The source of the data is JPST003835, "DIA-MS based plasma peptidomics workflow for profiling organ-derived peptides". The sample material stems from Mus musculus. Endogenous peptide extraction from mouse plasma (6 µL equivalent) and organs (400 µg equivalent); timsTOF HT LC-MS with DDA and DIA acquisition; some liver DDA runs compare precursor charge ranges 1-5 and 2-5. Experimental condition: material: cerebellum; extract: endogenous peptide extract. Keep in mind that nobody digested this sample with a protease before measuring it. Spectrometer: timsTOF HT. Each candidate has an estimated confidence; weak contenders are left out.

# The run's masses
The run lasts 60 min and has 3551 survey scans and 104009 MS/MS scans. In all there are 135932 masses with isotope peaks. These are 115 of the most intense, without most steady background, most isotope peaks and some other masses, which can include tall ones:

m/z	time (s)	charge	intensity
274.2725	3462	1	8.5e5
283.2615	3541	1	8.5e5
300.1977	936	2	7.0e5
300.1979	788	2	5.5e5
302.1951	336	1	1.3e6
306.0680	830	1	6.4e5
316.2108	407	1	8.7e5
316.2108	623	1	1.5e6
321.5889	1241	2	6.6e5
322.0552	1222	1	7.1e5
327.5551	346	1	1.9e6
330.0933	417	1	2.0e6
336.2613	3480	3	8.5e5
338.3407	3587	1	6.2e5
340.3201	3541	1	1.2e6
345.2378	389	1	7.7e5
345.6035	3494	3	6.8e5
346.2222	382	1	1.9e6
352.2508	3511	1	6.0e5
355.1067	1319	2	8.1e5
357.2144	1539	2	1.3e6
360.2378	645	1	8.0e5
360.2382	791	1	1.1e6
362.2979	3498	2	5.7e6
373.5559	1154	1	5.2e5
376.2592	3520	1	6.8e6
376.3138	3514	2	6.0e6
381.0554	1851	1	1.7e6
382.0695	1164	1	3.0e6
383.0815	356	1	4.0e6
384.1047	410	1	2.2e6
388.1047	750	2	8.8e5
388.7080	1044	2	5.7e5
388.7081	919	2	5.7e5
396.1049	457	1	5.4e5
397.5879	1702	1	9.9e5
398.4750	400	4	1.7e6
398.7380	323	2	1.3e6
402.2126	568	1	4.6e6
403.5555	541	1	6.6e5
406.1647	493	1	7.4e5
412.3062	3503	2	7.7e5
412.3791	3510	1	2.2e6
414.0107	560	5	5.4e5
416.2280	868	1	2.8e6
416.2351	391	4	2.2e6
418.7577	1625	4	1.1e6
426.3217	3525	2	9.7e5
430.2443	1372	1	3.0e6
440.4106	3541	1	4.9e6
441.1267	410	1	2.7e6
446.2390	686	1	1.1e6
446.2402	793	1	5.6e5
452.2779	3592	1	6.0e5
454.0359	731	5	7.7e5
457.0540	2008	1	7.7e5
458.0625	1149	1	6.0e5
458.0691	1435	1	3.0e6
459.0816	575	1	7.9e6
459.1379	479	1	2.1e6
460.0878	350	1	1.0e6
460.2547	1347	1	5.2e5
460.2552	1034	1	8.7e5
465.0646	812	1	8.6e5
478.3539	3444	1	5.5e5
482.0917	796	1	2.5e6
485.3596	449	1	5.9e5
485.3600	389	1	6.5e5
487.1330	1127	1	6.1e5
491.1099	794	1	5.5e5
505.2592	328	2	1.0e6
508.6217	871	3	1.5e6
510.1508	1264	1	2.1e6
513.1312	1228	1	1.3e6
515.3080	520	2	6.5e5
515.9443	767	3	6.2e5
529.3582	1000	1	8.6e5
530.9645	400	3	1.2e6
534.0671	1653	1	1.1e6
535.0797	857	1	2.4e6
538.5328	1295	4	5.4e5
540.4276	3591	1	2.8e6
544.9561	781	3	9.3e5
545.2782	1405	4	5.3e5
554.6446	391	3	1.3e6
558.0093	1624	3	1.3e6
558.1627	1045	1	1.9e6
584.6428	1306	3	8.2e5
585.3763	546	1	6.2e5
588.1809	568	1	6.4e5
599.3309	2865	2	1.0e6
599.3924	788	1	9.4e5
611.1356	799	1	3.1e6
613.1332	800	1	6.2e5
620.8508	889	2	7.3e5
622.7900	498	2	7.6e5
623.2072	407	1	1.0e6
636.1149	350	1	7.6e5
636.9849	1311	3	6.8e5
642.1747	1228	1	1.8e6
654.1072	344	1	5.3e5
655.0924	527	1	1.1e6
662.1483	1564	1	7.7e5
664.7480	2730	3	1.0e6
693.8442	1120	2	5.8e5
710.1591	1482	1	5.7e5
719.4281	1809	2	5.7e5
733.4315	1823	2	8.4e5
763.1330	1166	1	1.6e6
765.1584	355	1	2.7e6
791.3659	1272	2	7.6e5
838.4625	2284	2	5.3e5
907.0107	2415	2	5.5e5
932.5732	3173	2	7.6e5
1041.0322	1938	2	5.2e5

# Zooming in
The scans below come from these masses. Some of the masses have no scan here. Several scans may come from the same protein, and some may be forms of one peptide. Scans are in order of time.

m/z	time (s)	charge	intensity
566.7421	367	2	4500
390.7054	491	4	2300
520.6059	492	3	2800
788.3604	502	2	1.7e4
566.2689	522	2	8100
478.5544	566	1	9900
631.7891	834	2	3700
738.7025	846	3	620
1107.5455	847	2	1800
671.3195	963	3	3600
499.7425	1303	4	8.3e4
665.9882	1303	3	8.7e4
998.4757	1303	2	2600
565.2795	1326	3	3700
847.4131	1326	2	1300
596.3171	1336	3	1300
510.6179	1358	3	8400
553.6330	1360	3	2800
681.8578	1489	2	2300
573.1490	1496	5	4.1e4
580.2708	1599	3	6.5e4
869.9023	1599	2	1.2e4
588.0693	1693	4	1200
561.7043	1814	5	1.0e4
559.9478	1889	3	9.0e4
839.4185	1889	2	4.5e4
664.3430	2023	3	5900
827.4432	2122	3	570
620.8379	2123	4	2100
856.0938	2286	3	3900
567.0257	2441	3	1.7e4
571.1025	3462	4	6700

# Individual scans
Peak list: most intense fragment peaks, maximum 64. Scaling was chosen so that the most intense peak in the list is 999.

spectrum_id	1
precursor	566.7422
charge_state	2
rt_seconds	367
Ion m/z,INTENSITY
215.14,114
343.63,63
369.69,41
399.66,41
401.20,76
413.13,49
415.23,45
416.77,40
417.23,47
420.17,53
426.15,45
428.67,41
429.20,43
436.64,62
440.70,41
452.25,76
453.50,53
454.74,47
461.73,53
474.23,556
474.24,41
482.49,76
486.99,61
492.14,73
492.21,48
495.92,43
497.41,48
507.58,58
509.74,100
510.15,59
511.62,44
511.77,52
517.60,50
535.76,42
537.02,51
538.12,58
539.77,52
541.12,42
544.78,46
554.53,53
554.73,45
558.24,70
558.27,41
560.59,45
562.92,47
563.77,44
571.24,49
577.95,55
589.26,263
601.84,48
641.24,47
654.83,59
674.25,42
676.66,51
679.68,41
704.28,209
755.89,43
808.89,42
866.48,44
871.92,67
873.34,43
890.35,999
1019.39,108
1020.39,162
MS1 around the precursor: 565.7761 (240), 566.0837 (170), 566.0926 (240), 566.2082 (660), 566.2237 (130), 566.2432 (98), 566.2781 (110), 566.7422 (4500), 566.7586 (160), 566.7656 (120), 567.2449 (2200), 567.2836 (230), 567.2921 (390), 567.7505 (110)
First choice: LEGEDDPDRS
Posterior probability: 99%
Source protein: Chromogranin-A (Chga, P26339)
Peak annotations:
a2: 215.14
a4: 401.20
b4: 429.20
y4: 474.23
prec-17^2: 558.24
y5-18: 571.24
y5: 589.26
b6-18: 641.24
y6: 704.28
y8: 890.35
y9: 1019.39

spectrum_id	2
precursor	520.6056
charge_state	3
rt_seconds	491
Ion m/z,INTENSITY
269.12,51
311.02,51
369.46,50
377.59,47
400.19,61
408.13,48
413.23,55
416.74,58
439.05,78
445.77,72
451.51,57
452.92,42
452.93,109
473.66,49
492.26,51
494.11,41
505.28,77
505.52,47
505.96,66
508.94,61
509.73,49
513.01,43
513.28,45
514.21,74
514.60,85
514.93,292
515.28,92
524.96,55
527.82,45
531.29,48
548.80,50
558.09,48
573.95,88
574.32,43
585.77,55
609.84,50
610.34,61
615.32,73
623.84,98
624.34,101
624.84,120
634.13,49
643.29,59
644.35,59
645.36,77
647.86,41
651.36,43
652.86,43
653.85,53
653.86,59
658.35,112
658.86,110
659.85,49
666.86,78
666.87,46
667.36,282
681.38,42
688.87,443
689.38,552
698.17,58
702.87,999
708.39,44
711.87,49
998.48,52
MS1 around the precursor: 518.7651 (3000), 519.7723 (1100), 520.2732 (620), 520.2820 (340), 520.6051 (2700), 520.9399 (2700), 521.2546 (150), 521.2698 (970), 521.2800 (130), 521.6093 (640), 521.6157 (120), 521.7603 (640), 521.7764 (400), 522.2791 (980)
First choice: RLQRYSLSGGGASAH
Posterior probability: 90%
Source protein: Serine/threonine-protein kinase 24 (Stk24, Q99KH8)
Peak annotations:
prec-18^3: 514.60
prec-17^3: 514.93
b9^2: 531.29
b12-17^2: 615.32
b12^2: 623.84
b12^2 iso1: 624.34
b12^2 iso2: 624.84
y8: 643.29
b13-18^2: 658.35
b13^2: 667.36
b14^2: 702.87

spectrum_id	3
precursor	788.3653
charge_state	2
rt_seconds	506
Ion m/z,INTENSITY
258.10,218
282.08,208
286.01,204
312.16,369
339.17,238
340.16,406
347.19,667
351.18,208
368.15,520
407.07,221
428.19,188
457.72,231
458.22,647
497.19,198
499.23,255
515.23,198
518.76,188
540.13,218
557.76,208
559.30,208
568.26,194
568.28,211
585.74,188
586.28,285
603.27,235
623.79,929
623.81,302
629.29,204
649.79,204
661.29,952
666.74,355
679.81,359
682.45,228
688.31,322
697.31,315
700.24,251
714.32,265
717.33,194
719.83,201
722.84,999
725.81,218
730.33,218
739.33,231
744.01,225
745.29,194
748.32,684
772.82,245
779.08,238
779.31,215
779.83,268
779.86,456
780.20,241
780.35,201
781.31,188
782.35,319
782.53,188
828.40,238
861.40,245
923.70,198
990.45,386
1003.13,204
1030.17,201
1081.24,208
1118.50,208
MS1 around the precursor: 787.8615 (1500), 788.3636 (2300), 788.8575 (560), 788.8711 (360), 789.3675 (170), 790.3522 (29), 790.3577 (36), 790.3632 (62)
First choice: VTEQGAELSNEERN
Posterior probability: 99%
Source protein: 14-3-3 protein zeta/delta (Ywhaz, P63101) (or a close relative)
Peak annotations:
b3-18: 312.16
b4: 458.22
b6-18: 568.28
b6: 586.28
y11^2: 623.79
y5: 661.29
y12^2: 688.31
b7-18: 697.31
y13-17^2: 730.33
y6: 748.32
prec-17^2: 779.86
b8: 828.40
y7: 861.40
y8: 990.45
y10: 1118.50

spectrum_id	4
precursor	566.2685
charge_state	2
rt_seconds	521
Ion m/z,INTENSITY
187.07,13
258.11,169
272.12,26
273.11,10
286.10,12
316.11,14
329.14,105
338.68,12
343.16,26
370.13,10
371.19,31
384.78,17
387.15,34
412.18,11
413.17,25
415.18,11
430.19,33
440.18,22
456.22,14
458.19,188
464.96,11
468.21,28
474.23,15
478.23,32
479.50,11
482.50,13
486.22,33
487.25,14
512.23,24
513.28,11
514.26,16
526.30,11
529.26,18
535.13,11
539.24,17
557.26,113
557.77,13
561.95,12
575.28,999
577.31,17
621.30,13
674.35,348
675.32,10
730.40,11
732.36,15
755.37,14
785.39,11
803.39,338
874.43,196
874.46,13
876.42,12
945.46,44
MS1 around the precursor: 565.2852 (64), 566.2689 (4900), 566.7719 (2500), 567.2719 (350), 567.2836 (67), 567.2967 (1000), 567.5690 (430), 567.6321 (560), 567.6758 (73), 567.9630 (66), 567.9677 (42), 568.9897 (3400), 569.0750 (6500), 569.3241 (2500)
First choice: DAAAEVPSRDT
Posterior probability: 99%
Source protein: Chromogranin-A (Chga, P26339)
Peak annotations:
b2: 187.07
b3: 258.11
internal-AAE: 272.12
b4: 329.14
internal-AAAE: 343.16
internal-AAEV: 371.19
a5: 430.19
b5-18: 440.18
internal-PSRD: 456.22
b5: 458.19
y4: 478.23
a6: 529.26
b6: 557.26
y5: 575.28
y6: 674.35
y7-18: 785.39
y7: 803.39
y8: 874.43
y9: 945.46

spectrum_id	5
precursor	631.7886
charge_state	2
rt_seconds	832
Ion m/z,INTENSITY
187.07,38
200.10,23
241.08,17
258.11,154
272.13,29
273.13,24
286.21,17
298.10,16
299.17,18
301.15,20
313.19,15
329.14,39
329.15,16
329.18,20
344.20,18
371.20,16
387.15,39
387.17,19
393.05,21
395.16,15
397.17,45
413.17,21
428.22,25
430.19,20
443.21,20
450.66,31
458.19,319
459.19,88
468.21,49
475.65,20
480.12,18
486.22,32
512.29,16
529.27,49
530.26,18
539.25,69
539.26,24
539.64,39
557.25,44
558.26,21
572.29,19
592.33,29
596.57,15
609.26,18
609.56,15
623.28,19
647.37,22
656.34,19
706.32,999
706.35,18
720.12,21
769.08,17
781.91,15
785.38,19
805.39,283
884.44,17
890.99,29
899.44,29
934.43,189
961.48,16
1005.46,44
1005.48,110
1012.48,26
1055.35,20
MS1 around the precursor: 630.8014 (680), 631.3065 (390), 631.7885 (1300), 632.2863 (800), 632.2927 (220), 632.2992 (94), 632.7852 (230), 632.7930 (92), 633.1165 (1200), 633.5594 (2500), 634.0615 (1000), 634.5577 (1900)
Relative to scan 4, this peptide measures about 131.04 Da heavier. Recurring here: that scan's b2, b3, b4, b5 and b6. Shifted by that mass: that scan's y4 to 609.26 (y5 here), y5 to 706.32 (y6 here), y6 to 805.39 (y7 here), y7 to 934.43 (y8 here), y8 to 1005.46 (y9 here).
First choice: DAAAEVPSRDTM
Posterior probability: 99%
Source protein: Chromogranin-A (Chga, P26339)
Peak annotations:
b2: 187.07
b3: 258.11
b4: 329.14
a5: 430.19
b5: 458.19
b6-18: 539.25
b6: 557.25
y5: 609.26
prec-17^2: 623.28
y6: 706.32
y7: 805.39
y8: 934.43
y9: 1005.46
b10: 1012.48

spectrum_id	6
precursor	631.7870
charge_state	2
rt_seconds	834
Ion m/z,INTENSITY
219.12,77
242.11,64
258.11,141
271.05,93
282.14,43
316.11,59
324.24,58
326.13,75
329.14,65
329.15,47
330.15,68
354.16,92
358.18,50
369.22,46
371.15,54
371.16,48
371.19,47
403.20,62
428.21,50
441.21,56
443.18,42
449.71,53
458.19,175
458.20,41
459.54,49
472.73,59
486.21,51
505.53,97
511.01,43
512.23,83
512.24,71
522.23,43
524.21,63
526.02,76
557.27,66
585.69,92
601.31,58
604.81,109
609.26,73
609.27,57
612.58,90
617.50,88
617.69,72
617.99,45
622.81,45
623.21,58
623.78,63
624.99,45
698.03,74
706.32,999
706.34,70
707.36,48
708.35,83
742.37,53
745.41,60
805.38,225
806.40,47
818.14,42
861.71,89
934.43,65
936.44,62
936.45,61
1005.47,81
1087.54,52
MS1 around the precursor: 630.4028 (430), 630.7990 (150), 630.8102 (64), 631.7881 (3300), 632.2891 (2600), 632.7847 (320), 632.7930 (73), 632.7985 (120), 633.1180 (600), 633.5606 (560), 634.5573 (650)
The same precursor as scan 5 and at about the same time. Recurring here: scan 5's b3, b4, b5, y5, y6, y7, y8 and y9.
First choice: DAAAEVPSRDTM
Posterior probability: 99%
Source protein: Chromogranin-A (Chga, P26339)
Peak annotations:
b3: 258.11
b4: 329.14
internal-AAEV: 371.19
y7^2: 403.20
b5: 458.19
y4: 522.23
b6: 557.27
y5: 609.26
y6: 706.32
y7: 805.38
y8: 934.43
y9: 1005.47

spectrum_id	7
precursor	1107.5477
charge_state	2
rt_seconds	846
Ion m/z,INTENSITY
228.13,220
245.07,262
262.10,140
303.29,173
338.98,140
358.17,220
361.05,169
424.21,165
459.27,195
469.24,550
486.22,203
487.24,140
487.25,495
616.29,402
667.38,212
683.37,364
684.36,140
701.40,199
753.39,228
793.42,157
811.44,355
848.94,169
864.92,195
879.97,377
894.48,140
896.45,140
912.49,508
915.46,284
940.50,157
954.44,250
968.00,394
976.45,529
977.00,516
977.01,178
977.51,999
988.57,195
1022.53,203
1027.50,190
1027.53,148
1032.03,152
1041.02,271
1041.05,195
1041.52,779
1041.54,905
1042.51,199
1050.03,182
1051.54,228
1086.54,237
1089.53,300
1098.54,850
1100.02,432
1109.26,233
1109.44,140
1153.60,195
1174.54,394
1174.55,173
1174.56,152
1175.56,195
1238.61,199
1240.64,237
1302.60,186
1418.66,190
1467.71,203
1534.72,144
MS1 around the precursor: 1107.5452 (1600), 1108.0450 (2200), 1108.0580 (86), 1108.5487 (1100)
First choice: LGSQTPVQTQPTPKDSSTVQD
Posterior probability: 90%
Source protein: Zinc finger protein 346 (Znf346, Q9R0B7)
Peak annotations:
y2: 262.10
b5-18: 469.24
b5: 487.25
b7: 683.37
b8-18: 793.42
b8: 811.44
b9-18: 894.48
b9: 912.49
b19-18^2: 968.00
y9: 976.45
b19^2: 977.00
b10-18: 1022.53
b20-18^2: 1032.03
b20^2: 1041.02
y20-17^2: 1042.51
prec-18^2: 1098.54
y11: 1174.56
y11 iso1: 1175.56
y12: 1302.60

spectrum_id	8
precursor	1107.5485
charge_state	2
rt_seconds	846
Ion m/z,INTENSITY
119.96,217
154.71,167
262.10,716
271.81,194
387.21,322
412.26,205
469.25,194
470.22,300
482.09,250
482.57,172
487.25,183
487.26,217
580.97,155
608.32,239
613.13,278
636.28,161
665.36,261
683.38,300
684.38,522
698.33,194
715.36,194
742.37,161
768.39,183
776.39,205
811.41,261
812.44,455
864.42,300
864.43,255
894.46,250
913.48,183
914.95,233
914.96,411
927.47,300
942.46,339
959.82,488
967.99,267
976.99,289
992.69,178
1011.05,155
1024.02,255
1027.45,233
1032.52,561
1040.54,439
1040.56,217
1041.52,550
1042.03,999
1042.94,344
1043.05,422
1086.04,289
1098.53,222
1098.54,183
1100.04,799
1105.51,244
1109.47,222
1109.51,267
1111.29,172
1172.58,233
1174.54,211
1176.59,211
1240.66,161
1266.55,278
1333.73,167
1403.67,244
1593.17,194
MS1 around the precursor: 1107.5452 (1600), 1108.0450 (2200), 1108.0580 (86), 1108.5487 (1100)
Same precursor as scan 7 and at about the same time. The peaks in common include scan 7's b5, b7, b19^2, y2 and y11.
First choice: LGSQTPVQTQPTPKDSSTVQD
Posterior probability: 90%
Source protein: Zinc finger protein 346 (Znf346, Q9R0B7)
Peak annotations:
y2: 262.10
b5-18: 469.25
b5-17: 470.22
b5: 487.25
y6: 636.28
b7-18: 665.36
b7: 683.38
y16^2: 864.42
b9-18: 894.46
y17^2: 914.95
b18^2: 927.47
b19-18^2: 967.99
b19^2: 976.99
b20-17^2: 1032.52
b10: 1040.54
prec-18^2: 1098.54
y11: 1174.54
y13: 1403.67

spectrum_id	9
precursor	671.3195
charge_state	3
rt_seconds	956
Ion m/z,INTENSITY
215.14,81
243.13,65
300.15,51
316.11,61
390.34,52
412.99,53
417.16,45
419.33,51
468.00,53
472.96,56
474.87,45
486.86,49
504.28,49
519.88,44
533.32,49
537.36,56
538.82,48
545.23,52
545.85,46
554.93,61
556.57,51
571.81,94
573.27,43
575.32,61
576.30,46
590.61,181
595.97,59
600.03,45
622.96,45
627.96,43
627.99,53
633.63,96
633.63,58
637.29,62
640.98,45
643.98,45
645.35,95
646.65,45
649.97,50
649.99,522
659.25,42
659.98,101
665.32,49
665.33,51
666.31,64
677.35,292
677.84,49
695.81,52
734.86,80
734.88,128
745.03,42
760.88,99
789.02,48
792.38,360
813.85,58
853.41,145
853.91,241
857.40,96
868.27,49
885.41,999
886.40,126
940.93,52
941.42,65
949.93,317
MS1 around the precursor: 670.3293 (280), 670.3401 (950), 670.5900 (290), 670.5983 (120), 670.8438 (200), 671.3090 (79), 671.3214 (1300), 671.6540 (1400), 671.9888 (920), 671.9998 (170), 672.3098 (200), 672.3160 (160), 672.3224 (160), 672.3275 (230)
First choice: LEGEDDPDRSM[Oxidation]KLSFRT
Posterior probability: 90%
Source protein: Chromogranin-A (Chga, P26339)
Peak annotations:
a2: 215.14
b2: 243.13
b3: 300.15
internal-EGE: 316.11
y15^3: 590.61
y16^3: 633.63
y11-64^2: 645.35
prec-64^3: 649.99
b6: 659.25
prec-18^3: 665.32
y11^2: 677.35
y12^2: 734.86
y13^2: 792.38
y15-64^2: 853.41
y15-64^2 iso1: 853.91
y15^2: 885.41
y16-18^2: 940.93
y16-17^2: 941.42
y16^2: 949.93

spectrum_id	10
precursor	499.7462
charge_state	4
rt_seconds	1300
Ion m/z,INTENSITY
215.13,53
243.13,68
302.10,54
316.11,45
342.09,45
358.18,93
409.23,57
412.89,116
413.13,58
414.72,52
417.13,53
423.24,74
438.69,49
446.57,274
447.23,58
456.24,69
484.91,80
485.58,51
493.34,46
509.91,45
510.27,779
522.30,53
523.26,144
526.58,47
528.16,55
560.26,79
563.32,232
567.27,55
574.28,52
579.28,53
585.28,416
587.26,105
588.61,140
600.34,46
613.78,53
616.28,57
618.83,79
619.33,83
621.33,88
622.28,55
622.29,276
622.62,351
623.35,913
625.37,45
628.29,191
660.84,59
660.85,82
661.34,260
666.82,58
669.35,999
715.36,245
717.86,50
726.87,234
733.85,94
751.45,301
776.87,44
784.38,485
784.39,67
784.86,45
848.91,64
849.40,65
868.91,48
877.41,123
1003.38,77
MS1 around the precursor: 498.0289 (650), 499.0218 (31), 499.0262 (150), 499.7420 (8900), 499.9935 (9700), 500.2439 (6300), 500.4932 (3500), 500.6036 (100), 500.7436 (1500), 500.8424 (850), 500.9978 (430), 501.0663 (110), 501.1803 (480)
Compared with scan 9, the neutral mass is about 15.98 Da lighter. Recurring here: that scan's b2. Shifted by that mass, divided by the ion's charge: scan 9's y11^2 to 669.35, y12^2 to 726.87, y13^2 to 784.38, y15^2 to 877.41, y15^3 to 585.28.
First choice: LEGEDDPDRSMKLSFRT
Posterior probability: 90%
Source protein: Chromogranin-A (Chga, P26339)
Peak annotations:
b2: 243.13
internal-GED: 302.10
internal-GEDD: 417.13
y3: 423.24
y11^3: 446.57
y12^3: 484.91
y4: 510.27
y13^3: 523.26
y9^2: 563.32
y15^3: 585.28
y5: 623.35
y16^3: 628.29
y11-17^2: 660.84
y11^2: 669.35
internal-PDRSMK: 715.36
y12-18^2: 717.86
y12^2: 726.87
y6: 751.45
y13^2: 784.38
y14^2: 848.91
y15-17^2: 868.91
y15^2: 877.41

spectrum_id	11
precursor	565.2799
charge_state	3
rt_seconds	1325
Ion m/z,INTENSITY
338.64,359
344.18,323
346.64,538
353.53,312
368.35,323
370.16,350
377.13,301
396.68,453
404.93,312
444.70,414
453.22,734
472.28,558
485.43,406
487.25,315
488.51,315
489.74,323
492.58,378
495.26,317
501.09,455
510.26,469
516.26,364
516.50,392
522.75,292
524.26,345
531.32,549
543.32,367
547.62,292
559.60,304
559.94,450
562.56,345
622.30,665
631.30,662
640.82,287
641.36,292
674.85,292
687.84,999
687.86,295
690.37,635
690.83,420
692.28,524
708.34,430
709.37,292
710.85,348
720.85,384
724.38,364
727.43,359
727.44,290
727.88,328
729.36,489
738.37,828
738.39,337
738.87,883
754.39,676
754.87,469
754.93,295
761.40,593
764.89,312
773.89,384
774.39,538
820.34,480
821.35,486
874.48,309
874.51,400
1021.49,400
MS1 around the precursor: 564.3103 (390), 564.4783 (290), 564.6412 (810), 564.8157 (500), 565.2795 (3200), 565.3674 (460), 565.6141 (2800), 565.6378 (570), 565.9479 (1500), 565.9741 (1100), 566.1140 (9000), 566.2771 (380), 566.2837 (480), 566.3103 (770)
First choice: WSRM[Oxidation]DQLAKELTAE
Posterior probability: 98%
Source protein: Chromogranin-A (Chga, P26339)
Peak annotations:
internal-ELT: 344.18
b5^2: 346.64
prec-17^3: 559.60
prec-17^3 iso1: 559.94
b10-18^2: 622.30
b10^2: 631.30
b11^2: 687.84
y6: 690.37
b5: 692.28
y12^2: 710.85
b12-18^2: 729.36
b12^2: 738.37
b12^2 iso1: 738.87
y7: 761.40
b13-18^2: 764.89
b13^2: 773.89
b13^2 iso1: 774.39
b6: 820.34
b6 iso1: 821.35
y8: 874.48

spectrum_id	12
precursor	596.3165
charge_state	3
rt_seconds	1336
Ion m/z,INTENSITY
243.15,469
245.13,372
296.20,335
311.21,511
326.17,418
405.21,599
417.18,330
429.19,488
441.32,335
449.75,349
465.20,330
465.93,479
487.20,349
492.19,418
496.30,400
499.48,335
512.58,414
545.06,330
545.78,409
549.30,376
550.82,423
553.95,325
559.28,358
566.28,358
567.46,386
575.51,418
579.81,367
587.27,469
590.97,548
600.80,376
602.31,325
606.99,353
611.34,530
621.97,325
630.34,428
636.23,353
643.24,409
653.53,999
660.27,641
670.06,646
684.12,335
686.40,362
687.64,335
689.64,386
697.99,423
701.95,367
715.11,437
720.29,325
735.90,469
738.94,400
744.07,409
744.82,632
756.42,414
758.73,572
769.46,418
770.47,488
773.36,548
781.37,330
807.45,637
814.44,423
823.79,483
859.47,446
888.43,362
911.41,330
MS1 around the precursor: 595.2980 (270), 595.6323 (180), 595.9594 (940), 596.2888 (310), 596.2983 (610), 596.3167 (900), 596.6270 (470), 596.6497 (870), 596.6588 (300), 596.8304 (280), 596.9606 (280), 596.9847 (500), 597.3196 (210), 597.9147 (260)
First choice: [Acetyl]-MDKNELVQKAKLAEQ
Posterior probability: 90%
Source protein: 14-3-3 protein zeta/delta (Ywhaz, P63101)
Peak annotations:
b3: 417.18
y8-17^2: 449.75
b5-17: 643.24
b5: 660.27
b13^2: 756.42
y7-18: 769.46
b6: 773.36
y14^2: 807.45

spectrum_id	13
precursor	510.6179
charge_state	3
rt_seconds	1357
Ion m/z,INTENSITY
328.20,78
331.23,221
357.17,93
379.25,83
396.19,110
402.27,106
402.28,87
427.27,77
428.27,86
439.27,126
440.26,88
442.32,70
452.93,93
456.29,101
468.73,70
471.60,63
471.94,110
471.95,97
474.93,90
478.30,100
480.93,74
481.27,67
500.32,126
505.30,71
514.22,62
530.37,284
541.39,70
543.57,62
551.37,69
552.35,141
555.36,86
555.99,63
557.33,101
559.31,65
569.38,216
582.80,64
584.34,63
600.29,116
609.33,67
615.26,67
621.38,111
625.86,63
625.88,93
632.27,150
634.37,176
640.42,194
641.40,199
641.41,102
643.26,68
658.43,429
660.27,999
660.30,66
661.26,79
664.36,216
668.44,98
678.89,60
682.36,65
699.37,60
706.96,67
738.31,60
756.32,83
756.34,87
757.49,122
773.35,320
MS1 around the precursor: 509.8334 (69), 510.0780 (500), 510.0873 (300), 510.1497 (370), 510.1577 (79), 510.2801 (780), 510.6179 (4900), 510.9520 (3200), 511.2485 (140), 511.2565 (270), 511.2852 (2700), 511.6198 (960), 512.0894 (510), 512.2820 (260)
Relative to scan 12, the neutral mass is about 257.10 Da lighter. Recurring here: scan 12's b5 and b6. Moved by the same mass, divided by the ion's charge: that scan's y14^2 to 678.89 (y12^2 here).
First choice: [Acetyl]-MDKNELVQKAKLA
Posterior probability: 99%
Source protein: 14-3-3 protein zeta/delta (Ywhaz, P63101)
Peak annotations:
y3: 331.23
internal-NEL: 357.17
y7^2: 379.25
y4: 402.27
internal-VQKA: 427.27
y12^3: 452.93
internal-QKAK: 456.29
y9^2: 500.32
y5: 530.37
y10^2: 557.33
y11^2: 621.38
a5: 632.27
y6-17: 641.40
y6: 658.43
b5: 660.27
b11^2: 664.36
y12^2: 678.89
b6-17: 756.32
y7: 757.49
b6: 773.35

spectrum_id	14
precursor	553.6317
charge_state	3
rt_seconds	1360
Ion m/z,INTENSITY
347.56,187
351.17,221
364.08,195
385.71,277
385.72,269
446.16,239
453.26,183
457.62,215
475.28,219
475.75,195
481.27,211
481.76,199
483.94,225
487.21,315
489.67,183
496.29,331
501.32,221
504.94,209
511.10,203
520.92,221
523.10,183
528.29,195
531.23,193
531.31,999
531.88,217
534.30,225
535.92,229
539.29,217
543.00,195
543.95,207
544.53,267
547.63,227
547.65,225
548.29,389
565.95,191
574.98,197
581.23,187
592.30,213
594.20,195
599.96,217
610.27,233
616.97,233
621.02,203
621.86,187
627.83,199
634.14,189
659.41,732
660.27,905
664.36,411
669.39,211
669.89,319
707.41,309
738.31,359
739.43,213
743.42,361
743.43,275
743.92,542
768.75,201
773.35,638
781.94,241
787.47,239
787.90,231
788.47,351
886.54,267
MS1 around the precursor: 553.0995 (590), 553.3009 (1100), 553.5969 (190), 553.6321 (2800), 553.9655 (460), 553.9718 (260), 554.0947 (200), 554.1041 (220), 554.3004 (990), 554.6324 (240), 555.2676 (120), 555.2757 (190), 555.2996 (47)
Compared with scan 12, the neutral mass is about 128.05 Da lighter. The peaks in common include that scan's b5 and b6. Shifted by that mass, divided by the ion's charge: that scan's y14^2 to 743.42 (y13^2 here).
First choice: [Acetyl]-MDKNELVQKAKLAE
Posterior probability: 99%
Source protein: 14-3-3 protein zeta/delta (Ywhaz, P63101)
Peak annotations:
y7-17^2: 385.72
internal-DKNE: 487.21
y5: 531.31
prec-18^3: 547.63
y11^2: 621.86
y6: 659.41
b5: 660.27
b11^2: 664.36
y13^2: 743.42
y13^2 iso1: 743.92
b6: 773.35
y7: 787.47
y8: 886.54

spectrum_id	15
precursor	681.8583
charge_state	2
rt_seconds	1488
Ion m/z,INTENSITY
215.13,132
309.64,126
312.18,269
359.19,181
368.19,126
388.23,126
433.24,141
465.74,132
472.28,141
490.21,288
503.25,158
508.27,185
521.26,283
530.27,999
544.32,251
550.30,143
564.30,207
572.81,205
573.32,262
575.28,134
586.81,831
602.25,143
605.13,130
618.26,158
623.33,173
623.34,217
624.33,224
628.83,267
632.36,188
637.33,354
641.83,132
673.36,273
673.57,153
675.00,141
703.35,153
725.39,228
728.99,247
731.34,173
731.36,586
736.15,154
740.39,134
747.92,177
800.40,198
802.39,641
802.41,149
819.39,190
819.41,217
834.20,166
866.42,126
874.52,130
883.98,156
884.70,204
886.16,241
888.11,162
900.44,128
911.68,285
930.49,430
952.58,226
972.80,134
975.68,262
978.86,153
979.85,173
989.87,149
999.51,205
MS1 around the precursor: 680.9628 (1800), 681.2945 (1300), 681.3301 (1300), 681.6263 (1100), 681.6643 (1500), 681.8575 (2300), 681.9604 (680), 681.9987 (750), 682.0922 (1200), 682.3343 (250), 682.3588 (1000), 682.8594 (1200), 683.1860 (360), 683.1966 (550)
First choice: SRMDQLAKELTA
Posterior probability: 99%
Source protein: Chromogranin-A (Chga, P26339)
Peak annotations:
y4: 433.24
b8^2: 465.74
internal-KELT: 472.28
b4: 490.21
b9-18^2: 521.26
b9^2: 530.27
b10^2: 586.81
b5: 618.26
y6: 632.36
b11^2: 637.33
prec-17^2: 673.36
a6: 703.35
b6: 731.36
b7: 802.39
b8: 930.49

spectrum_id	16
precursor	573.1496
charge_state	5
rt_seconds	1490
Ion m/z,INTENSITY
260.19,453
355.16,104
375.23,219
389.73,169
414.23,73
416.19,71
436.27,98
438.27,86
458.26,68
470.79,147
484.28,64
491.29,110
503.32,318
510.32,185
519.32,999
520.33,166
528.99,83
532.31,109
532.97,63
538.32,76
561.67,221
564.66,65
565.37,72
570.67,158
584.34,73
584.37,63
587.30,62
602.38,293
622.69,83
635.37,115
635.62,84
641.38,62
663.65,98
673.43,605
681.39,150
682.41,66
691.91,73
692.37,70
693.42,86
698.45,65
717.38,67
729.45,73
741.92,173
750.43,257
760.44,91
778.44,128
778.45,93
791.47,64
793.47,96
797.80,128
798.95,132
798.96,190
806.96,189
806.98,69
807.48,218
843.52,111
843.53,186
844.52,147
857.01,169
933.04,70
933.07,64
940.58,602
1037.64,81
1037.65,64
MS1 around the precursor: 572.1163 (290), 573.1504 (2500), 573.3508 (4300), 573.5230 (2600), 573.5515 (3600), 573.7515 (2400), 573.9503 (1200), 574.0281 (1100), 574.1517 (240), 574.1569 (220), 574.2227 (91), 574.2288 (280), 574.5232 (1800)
First choice: HILGHRLLPVVQLHHRLAGRNRLR
Posterior probability: 80%
Next best: something unlisted [20%]
Source protein: Uncharacterized protein (9930004E17Rik, Q3UVX4), if the peptide is right
Peak annotations:
b8^2: 470.79
b9-18^2: 510.32
b9^2: 519.32
internal-HRLL: 520.33
b15^3: 584.34
y16^3: 641.38
b12^2: 682.41
y11^2: 693.42
b14-17^2: 798.96
b14^2: 807.48
b8: 940.58
b9: 1037.64

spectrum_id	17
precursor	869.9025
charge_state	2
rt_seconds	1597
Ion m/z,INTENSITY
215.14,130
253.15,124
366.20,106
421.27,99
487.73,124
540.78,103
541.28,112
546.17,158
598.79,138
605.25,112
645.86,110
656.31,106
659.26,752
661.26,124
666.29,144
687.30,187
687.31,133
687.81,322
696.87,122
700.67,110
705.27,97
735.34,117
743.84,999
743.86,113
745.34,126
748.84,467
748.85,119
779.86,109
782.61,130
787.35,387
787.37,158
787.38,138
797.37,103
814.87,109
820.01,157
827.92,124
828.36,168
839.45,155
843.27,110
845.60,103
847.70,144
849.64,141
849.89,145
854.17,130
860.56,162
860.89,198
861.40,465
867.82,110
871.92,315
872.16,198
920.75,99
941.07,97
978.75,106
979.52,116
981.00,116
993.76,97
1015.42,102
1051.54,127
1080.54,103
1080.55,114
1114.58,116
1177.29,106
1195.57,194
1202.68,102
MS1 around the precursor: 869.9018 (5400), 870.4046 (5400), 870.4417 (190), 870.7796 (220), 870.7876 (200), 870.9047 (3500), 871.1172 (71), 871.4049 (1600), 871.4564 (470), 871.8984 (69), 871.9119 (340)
Compared with scan 10, the neutral mass is about 257.17 Da lighter. Shifted by that mass, divided by the ion's charge: that scan's y5 to 366.20 (y3 here), y11^2 to 540.78 (y9^2 here), y15^2 to 748.84 (y13^2 here).
First choice: LEGEDDPDRSMKLSF
Posterior probability: 90%
Source protein: Chromogranin-A (Chga, P26339)
Peak annotations:
y3: 366.20
y9^2: 540.78
y9^2 iso1: 541.28
b6: 659.26
b12^2: 687.30
b13^2: 743.84
y13^2: 748.84
b14^2: 787.37
prec-18^2: 860.89
y9: 1080.55
y10: 1195.57

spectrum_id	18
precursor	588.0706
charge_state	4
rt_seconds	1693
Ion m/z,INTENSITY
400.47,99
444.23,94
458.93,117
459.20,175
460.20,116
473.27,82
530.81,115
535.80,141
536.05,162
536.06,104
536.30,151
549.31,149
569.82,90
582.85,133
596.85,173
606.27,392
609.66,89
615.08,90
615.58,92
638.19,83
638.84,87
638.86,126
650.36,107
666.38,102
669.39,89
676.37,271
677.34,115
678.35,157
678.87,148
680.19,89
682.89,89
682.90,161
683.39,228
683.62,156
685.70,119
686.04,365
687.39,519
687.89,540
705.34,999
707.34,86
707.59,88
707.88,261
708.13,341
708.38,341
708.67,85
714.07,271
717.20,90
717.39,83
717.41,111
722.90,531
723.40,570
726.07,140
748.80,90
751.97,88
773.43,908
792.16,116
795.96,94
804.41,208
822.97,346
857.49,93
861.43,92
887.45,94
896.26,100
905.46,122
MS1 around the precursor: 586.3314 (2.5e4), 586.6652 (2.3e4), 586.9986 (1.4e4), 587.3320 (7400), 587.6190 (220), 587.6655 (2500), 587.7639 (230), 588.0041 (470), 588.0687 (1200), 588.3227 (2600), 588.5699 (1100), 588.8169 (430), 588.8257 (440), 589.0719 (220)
First choice: [Acetyl]-MERFVVTAPPARNRSKTALY
Posterior probability: 99%
Source protein: CGG triplet repeat-binding protein 1 (Cggbp1, Q8BHG9)
Peak annotations:
b7-18^2: 444.23
b3: 459.20
b4: 606.27
y11^2: 638.86
a5: 677.34
y12-17^2: 678.87
b18^3: 685.70
y12^2: 687.39
y12^2 iso1: 687.89
b5: 705.34
y13^2: 722.90
b19^3: 723.40
y19^3: 726.07
y14^2: 773.43
b6: 804.41
y15^2: 822.97
b7-18: 887.45
b7: 905.46

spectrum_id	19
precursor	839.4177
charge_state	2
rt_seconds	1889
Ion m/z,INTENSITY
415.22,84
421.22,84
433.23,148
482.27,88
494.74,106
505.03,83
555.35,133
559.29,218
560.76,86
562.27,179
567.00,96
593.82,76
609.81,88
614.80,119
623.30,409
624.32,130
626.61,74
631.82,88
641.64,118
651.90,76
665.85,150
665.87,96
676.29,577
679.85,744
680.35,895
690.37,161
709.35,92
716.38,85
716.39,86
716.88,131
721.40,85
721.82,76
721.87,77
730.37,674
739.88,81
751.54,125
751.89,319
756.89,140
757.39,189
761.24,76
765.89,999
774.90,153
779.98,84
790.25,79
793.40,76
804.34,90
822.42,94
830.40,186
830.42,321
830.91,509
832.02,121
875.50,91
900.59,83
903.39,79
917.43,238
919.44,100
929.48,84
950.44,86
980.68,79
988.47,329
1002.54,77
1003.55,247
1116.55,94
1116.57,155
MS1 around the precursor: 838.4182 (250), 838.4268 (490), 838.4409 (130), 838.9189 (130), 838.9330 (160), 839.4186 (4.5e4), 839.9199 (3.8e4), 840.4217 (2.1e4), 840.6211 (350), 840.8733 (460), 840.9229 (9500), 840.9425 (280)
Against scan 11, this peptide measures about 16.00 Da lighter. Shared peaks include scan 11's y6. Moved by the same mass, divided by the ion's charge: that scan's b5 to 676.29, b6 to 804.34, b10^2 to 623.30, b11^2 to 679.85, b12^2 to 730.37.
First choice: WSRMDQLAKELTAE
Posterior probability: 99%
Source protein: Chromogranin-A (Chga, P26339)
Peak annotations:
y4-18: 415.22
y4: 433.23
b8^2: 494.74
y10^2: 559.29
y5: 562.27
b10-17^2: 614.80
b10^2: 623.30
b5: 676.29
b11^2: 679.85
b11^2 iso1: 680.35
y6: 690.37
b12-17^2: 721.87
b12^2: 730.37
b13-18^2: 756.89
b13-17^2: 757.39
b13^2: 765.89
b6: 804.34
prec-18^2: 830.42
prec-17^2: 830.91
b7: 917.43
b8: 988.47
y9: 1002.54
b9: 1116.55

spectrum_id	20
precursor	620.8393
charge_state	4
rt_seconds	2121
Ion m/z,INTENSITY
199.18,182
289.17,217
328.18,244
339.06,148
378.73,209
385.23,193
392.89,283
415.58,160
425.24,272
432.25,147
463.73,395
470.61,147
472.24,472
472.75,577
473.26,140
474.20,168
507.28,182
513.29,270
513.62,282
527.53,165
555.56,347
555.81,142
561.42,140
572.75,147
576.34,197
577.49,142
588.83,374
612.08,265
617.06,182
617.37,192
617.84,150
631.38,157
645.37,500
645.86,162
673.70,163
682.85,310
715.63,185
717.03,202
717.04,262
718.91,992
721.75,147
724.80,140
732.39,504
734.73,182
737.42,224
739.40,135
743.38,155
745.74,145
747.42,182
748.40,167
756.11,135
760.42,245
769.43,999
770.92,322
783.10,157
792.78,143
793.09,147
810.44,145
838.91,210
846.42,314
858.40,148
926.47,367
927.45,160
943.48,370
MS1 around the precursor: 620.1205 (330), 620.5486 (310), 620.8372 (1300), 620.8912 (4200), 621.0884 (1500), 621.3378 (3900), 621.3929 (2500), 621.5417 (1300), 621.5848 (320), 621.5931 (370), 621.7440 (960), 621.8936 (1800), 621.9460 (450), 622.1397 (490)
First choice: [Acetyl]-TAIKHALQRDIFTPNDERLLS
Posterior probability: 90%
Source protein: Exocyst complex component 1 (Exoc1, Q8R3S6)
Peak annotations:
b3: 328.18
b10^3: 392.89
y8-17^2: 463.73
y8^2: 472.24
b13^3: 513.29
b13^3 iso1: 513.62
b10^2: 588.83
y5: 617.37
b11^2: 645.37
b18^3: 717.04
b12^2: 718.91
y6: 732.39
b7-17: 760.42
b13^2: 769.43
y7: 846.42
y8-17: 926.47
y8: 943.48

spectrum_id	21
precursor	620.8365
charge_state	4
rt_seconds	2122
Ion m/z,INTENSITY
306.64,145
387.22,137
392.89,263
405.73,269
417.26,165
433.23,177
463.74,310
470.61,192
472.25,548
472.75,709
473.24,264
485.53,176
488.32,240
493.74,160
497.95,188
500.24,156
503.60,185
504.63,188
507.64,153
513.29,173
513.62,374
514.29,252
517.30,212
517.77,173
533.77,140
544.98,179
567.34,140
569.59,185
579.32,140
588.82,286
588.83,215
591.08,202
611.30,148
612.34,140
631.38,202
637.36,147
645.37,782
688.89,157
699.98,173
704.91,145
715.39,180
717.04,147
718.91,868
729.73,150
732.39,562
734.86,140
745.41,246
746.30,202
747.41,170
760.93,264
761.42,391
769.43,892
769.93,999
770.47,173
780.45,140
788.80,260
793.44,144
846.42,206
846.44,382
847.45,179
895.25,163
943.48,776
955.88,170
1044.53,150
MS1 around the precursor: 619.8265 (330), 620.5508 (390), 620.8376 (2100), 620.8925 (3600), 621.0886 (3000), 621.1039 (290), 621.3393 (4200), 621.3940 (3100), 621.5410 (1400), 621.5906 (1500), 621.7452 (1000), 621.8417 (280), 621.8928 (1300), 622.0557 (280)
Same precursor as scan 20 and at about the same time. Recurring here: that scan's b12^2, b13^2, b13^3, b18^3, y6, y7, y8 and y8^2.
First choice: [Acetyl]-TAIKHALQRDIFTPNDERLLS
Posterior probability: 90%
Source protein: Exocyst complex component 1 (Exoc1, Q8R3S6)
Peak annotations:
b10^3: 392.89
y8-17^2: 463.74
y8^2: 472.25
y4: 488.32
b13^3: 513.29
b10^2: 588.82
b11^2: 645.37
b18^3: 717.04
b12^2: 718.91
y6: 732.39
b13-17^2: 760.93
b13-17^2 iso1: 761.42
b13^2: 769.43
b13^2 iso1: 769.93
y7: 846.44
y8: 943.48
y9: 1044.53

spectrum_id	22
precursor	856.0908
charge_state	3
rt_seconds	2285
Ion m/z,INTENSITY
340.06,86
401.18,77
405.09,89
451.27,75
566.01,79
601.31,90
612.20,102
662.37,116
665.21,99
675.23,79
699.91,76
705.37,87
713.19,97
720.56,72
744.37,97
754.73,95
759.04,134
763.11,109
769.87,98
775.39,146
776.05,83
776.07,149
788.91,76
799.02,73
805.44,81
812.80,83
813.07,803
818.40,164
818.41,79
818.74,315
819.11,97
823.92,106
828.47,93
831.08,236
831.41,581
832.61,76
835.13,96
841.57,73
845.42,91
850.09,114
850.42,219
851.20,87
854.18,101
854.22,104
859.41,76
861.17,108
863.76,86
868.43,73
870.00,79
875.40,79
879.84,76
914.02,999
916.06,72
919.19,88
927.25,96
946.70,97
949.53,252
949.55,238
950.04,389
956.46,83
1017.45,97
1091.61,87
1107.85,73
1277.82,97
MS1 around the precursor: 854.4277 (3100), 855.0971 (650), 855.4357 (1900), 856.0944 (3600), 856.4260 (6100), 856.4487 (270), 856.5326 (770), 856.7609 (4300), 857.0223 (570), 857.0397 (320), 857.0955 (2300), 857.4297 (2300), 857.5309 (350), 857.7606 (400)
First choice: unidentified

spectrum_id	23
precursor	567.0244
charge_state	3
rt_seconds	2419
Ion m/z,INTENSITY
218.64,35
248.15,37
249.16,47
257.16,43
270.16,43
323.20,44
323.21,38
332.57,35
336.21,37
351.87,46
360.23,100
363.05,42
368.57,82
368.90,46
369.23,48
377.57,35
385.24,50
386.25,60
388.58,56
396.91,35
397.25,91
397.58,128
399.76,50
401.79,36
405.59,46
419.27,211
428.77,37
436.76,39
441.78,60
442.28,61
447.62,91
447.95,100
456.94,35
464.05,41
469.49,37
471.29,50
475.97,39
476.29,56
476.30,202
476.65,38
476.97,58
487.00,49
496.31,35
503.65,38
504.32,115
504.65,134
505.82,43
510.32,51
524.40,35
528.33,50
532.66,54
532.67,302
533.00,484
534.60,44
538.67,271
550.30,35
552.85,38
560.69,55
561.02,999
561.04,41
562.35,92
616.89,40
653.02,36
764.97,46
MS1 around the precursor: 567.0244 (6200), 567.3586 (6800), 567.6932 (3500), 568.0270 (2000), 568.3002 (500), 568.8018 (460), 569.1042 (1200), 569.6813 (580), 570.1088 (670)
First choice: unidentified

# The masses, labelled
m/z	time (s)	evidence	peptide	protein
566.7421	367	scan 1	LEGEDDPDRS	Chga
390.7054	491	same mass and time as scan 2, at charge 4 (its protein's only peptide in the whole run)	RLQRYSLSGGGASAH	Stk24 (rests on one peptide)
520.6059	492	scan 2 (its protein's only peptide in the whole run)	RLQRYSLSGGGASAH	Stk24 (rests on one peptide)
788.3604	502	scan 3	VTEQGAELSNEERN	Ywhaz (or a close relative)
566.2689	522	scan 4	DAAAEVPSRDT	Chga
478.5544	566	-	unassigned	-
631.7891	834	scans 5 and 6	DAAAEVPSRDTM	Chga
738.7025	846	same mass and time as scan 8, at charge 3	LGSQTPVQTQPTPKDSSTVQD	Znf346
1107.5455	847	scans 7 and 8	LGSQTPVQTQPTPKDSSTVQD	Znf346
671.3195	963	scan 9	LEGEDDPDRSM[Oxidation]KLSFRT	Chga
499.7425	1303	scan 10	LEGEDDPDRSMKLSFRT	Chga
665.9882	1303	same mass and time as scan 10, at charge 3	LEGEDDPDRSMKLSFRT	Chga
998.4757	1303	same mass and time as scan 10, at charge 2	LEGEDDPDRSMKLSFRT	Chga
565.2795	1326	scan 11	WSRM[Oxidation]DQLAKELTAE	Chga
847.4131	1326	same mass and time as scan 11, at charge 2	WSRM[Oxidation]DQLAKELTAE	Chga
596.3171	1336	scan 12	[Acetyl]-MDKNELVQKAKLAEQ	Ywhaz
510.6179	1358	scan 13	[Acetyl]-MDKNELVQKAKLA	Ywhaz
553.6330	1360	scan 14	[Acetyl]-MDKNELVQKAKLAE	Ywhaz
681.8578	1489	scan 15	SRMDQLAKELTA	Chga
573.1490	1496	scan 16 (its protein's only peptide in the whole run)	HILGHRLLPVVQLHHRLAGRNRLR (uncertain)	Uncharacterized protein (Q3UVX4), if the peptide is right (rests on one peptide)
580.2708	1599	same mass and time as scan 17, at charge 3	LEGEDDPDRSMKLSF	Chga
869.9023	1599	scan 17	LEGEDDPDRSMKLSF	Chga
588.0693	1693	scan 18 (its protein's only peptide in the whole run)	[Acetyl]-MERFVVTAPPARNRSKTALY	Cggbp1 (rests on one peptide)
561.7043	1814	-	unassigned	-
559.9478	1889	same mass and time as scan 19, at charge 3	WSRMDQLAKELTAE	Chga
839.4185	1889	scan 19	WSRMDQLAKELTAE	Chga
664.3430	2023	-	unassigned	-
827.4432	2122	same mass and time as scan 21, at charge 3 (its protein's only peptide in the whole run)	[Acetyl]-TAIKHALQRDIFTPNDERLLS	Exoc1 (rests on one peptide)
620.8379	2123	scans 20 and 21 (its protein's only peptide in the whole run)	[Acetyl]-TAIKHALQRDIFTPNDERLLS	Exoc1 (rests on one peptide)
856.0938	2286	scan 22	unassigned	-
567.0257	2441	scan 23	unassigned	-
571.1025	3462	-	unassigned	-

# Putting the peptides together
- Scans 1, 4, 5, 6, 9, 10, 11, 15, 17 and 19: 7 peptides of Chromogranin-A (Chga, P26339). These scans cover residues 139-150, 358-371 and 374-390 of its 463 residues.
- Scans 3, 12, 13 and 14: 4 peptides of 14-3-3 protein zeta/delta (Ywhaz, P63101). These scans cover residues 1-15 and 29-42 of its 245 residues. 1 of the peptides could also come from a close relative.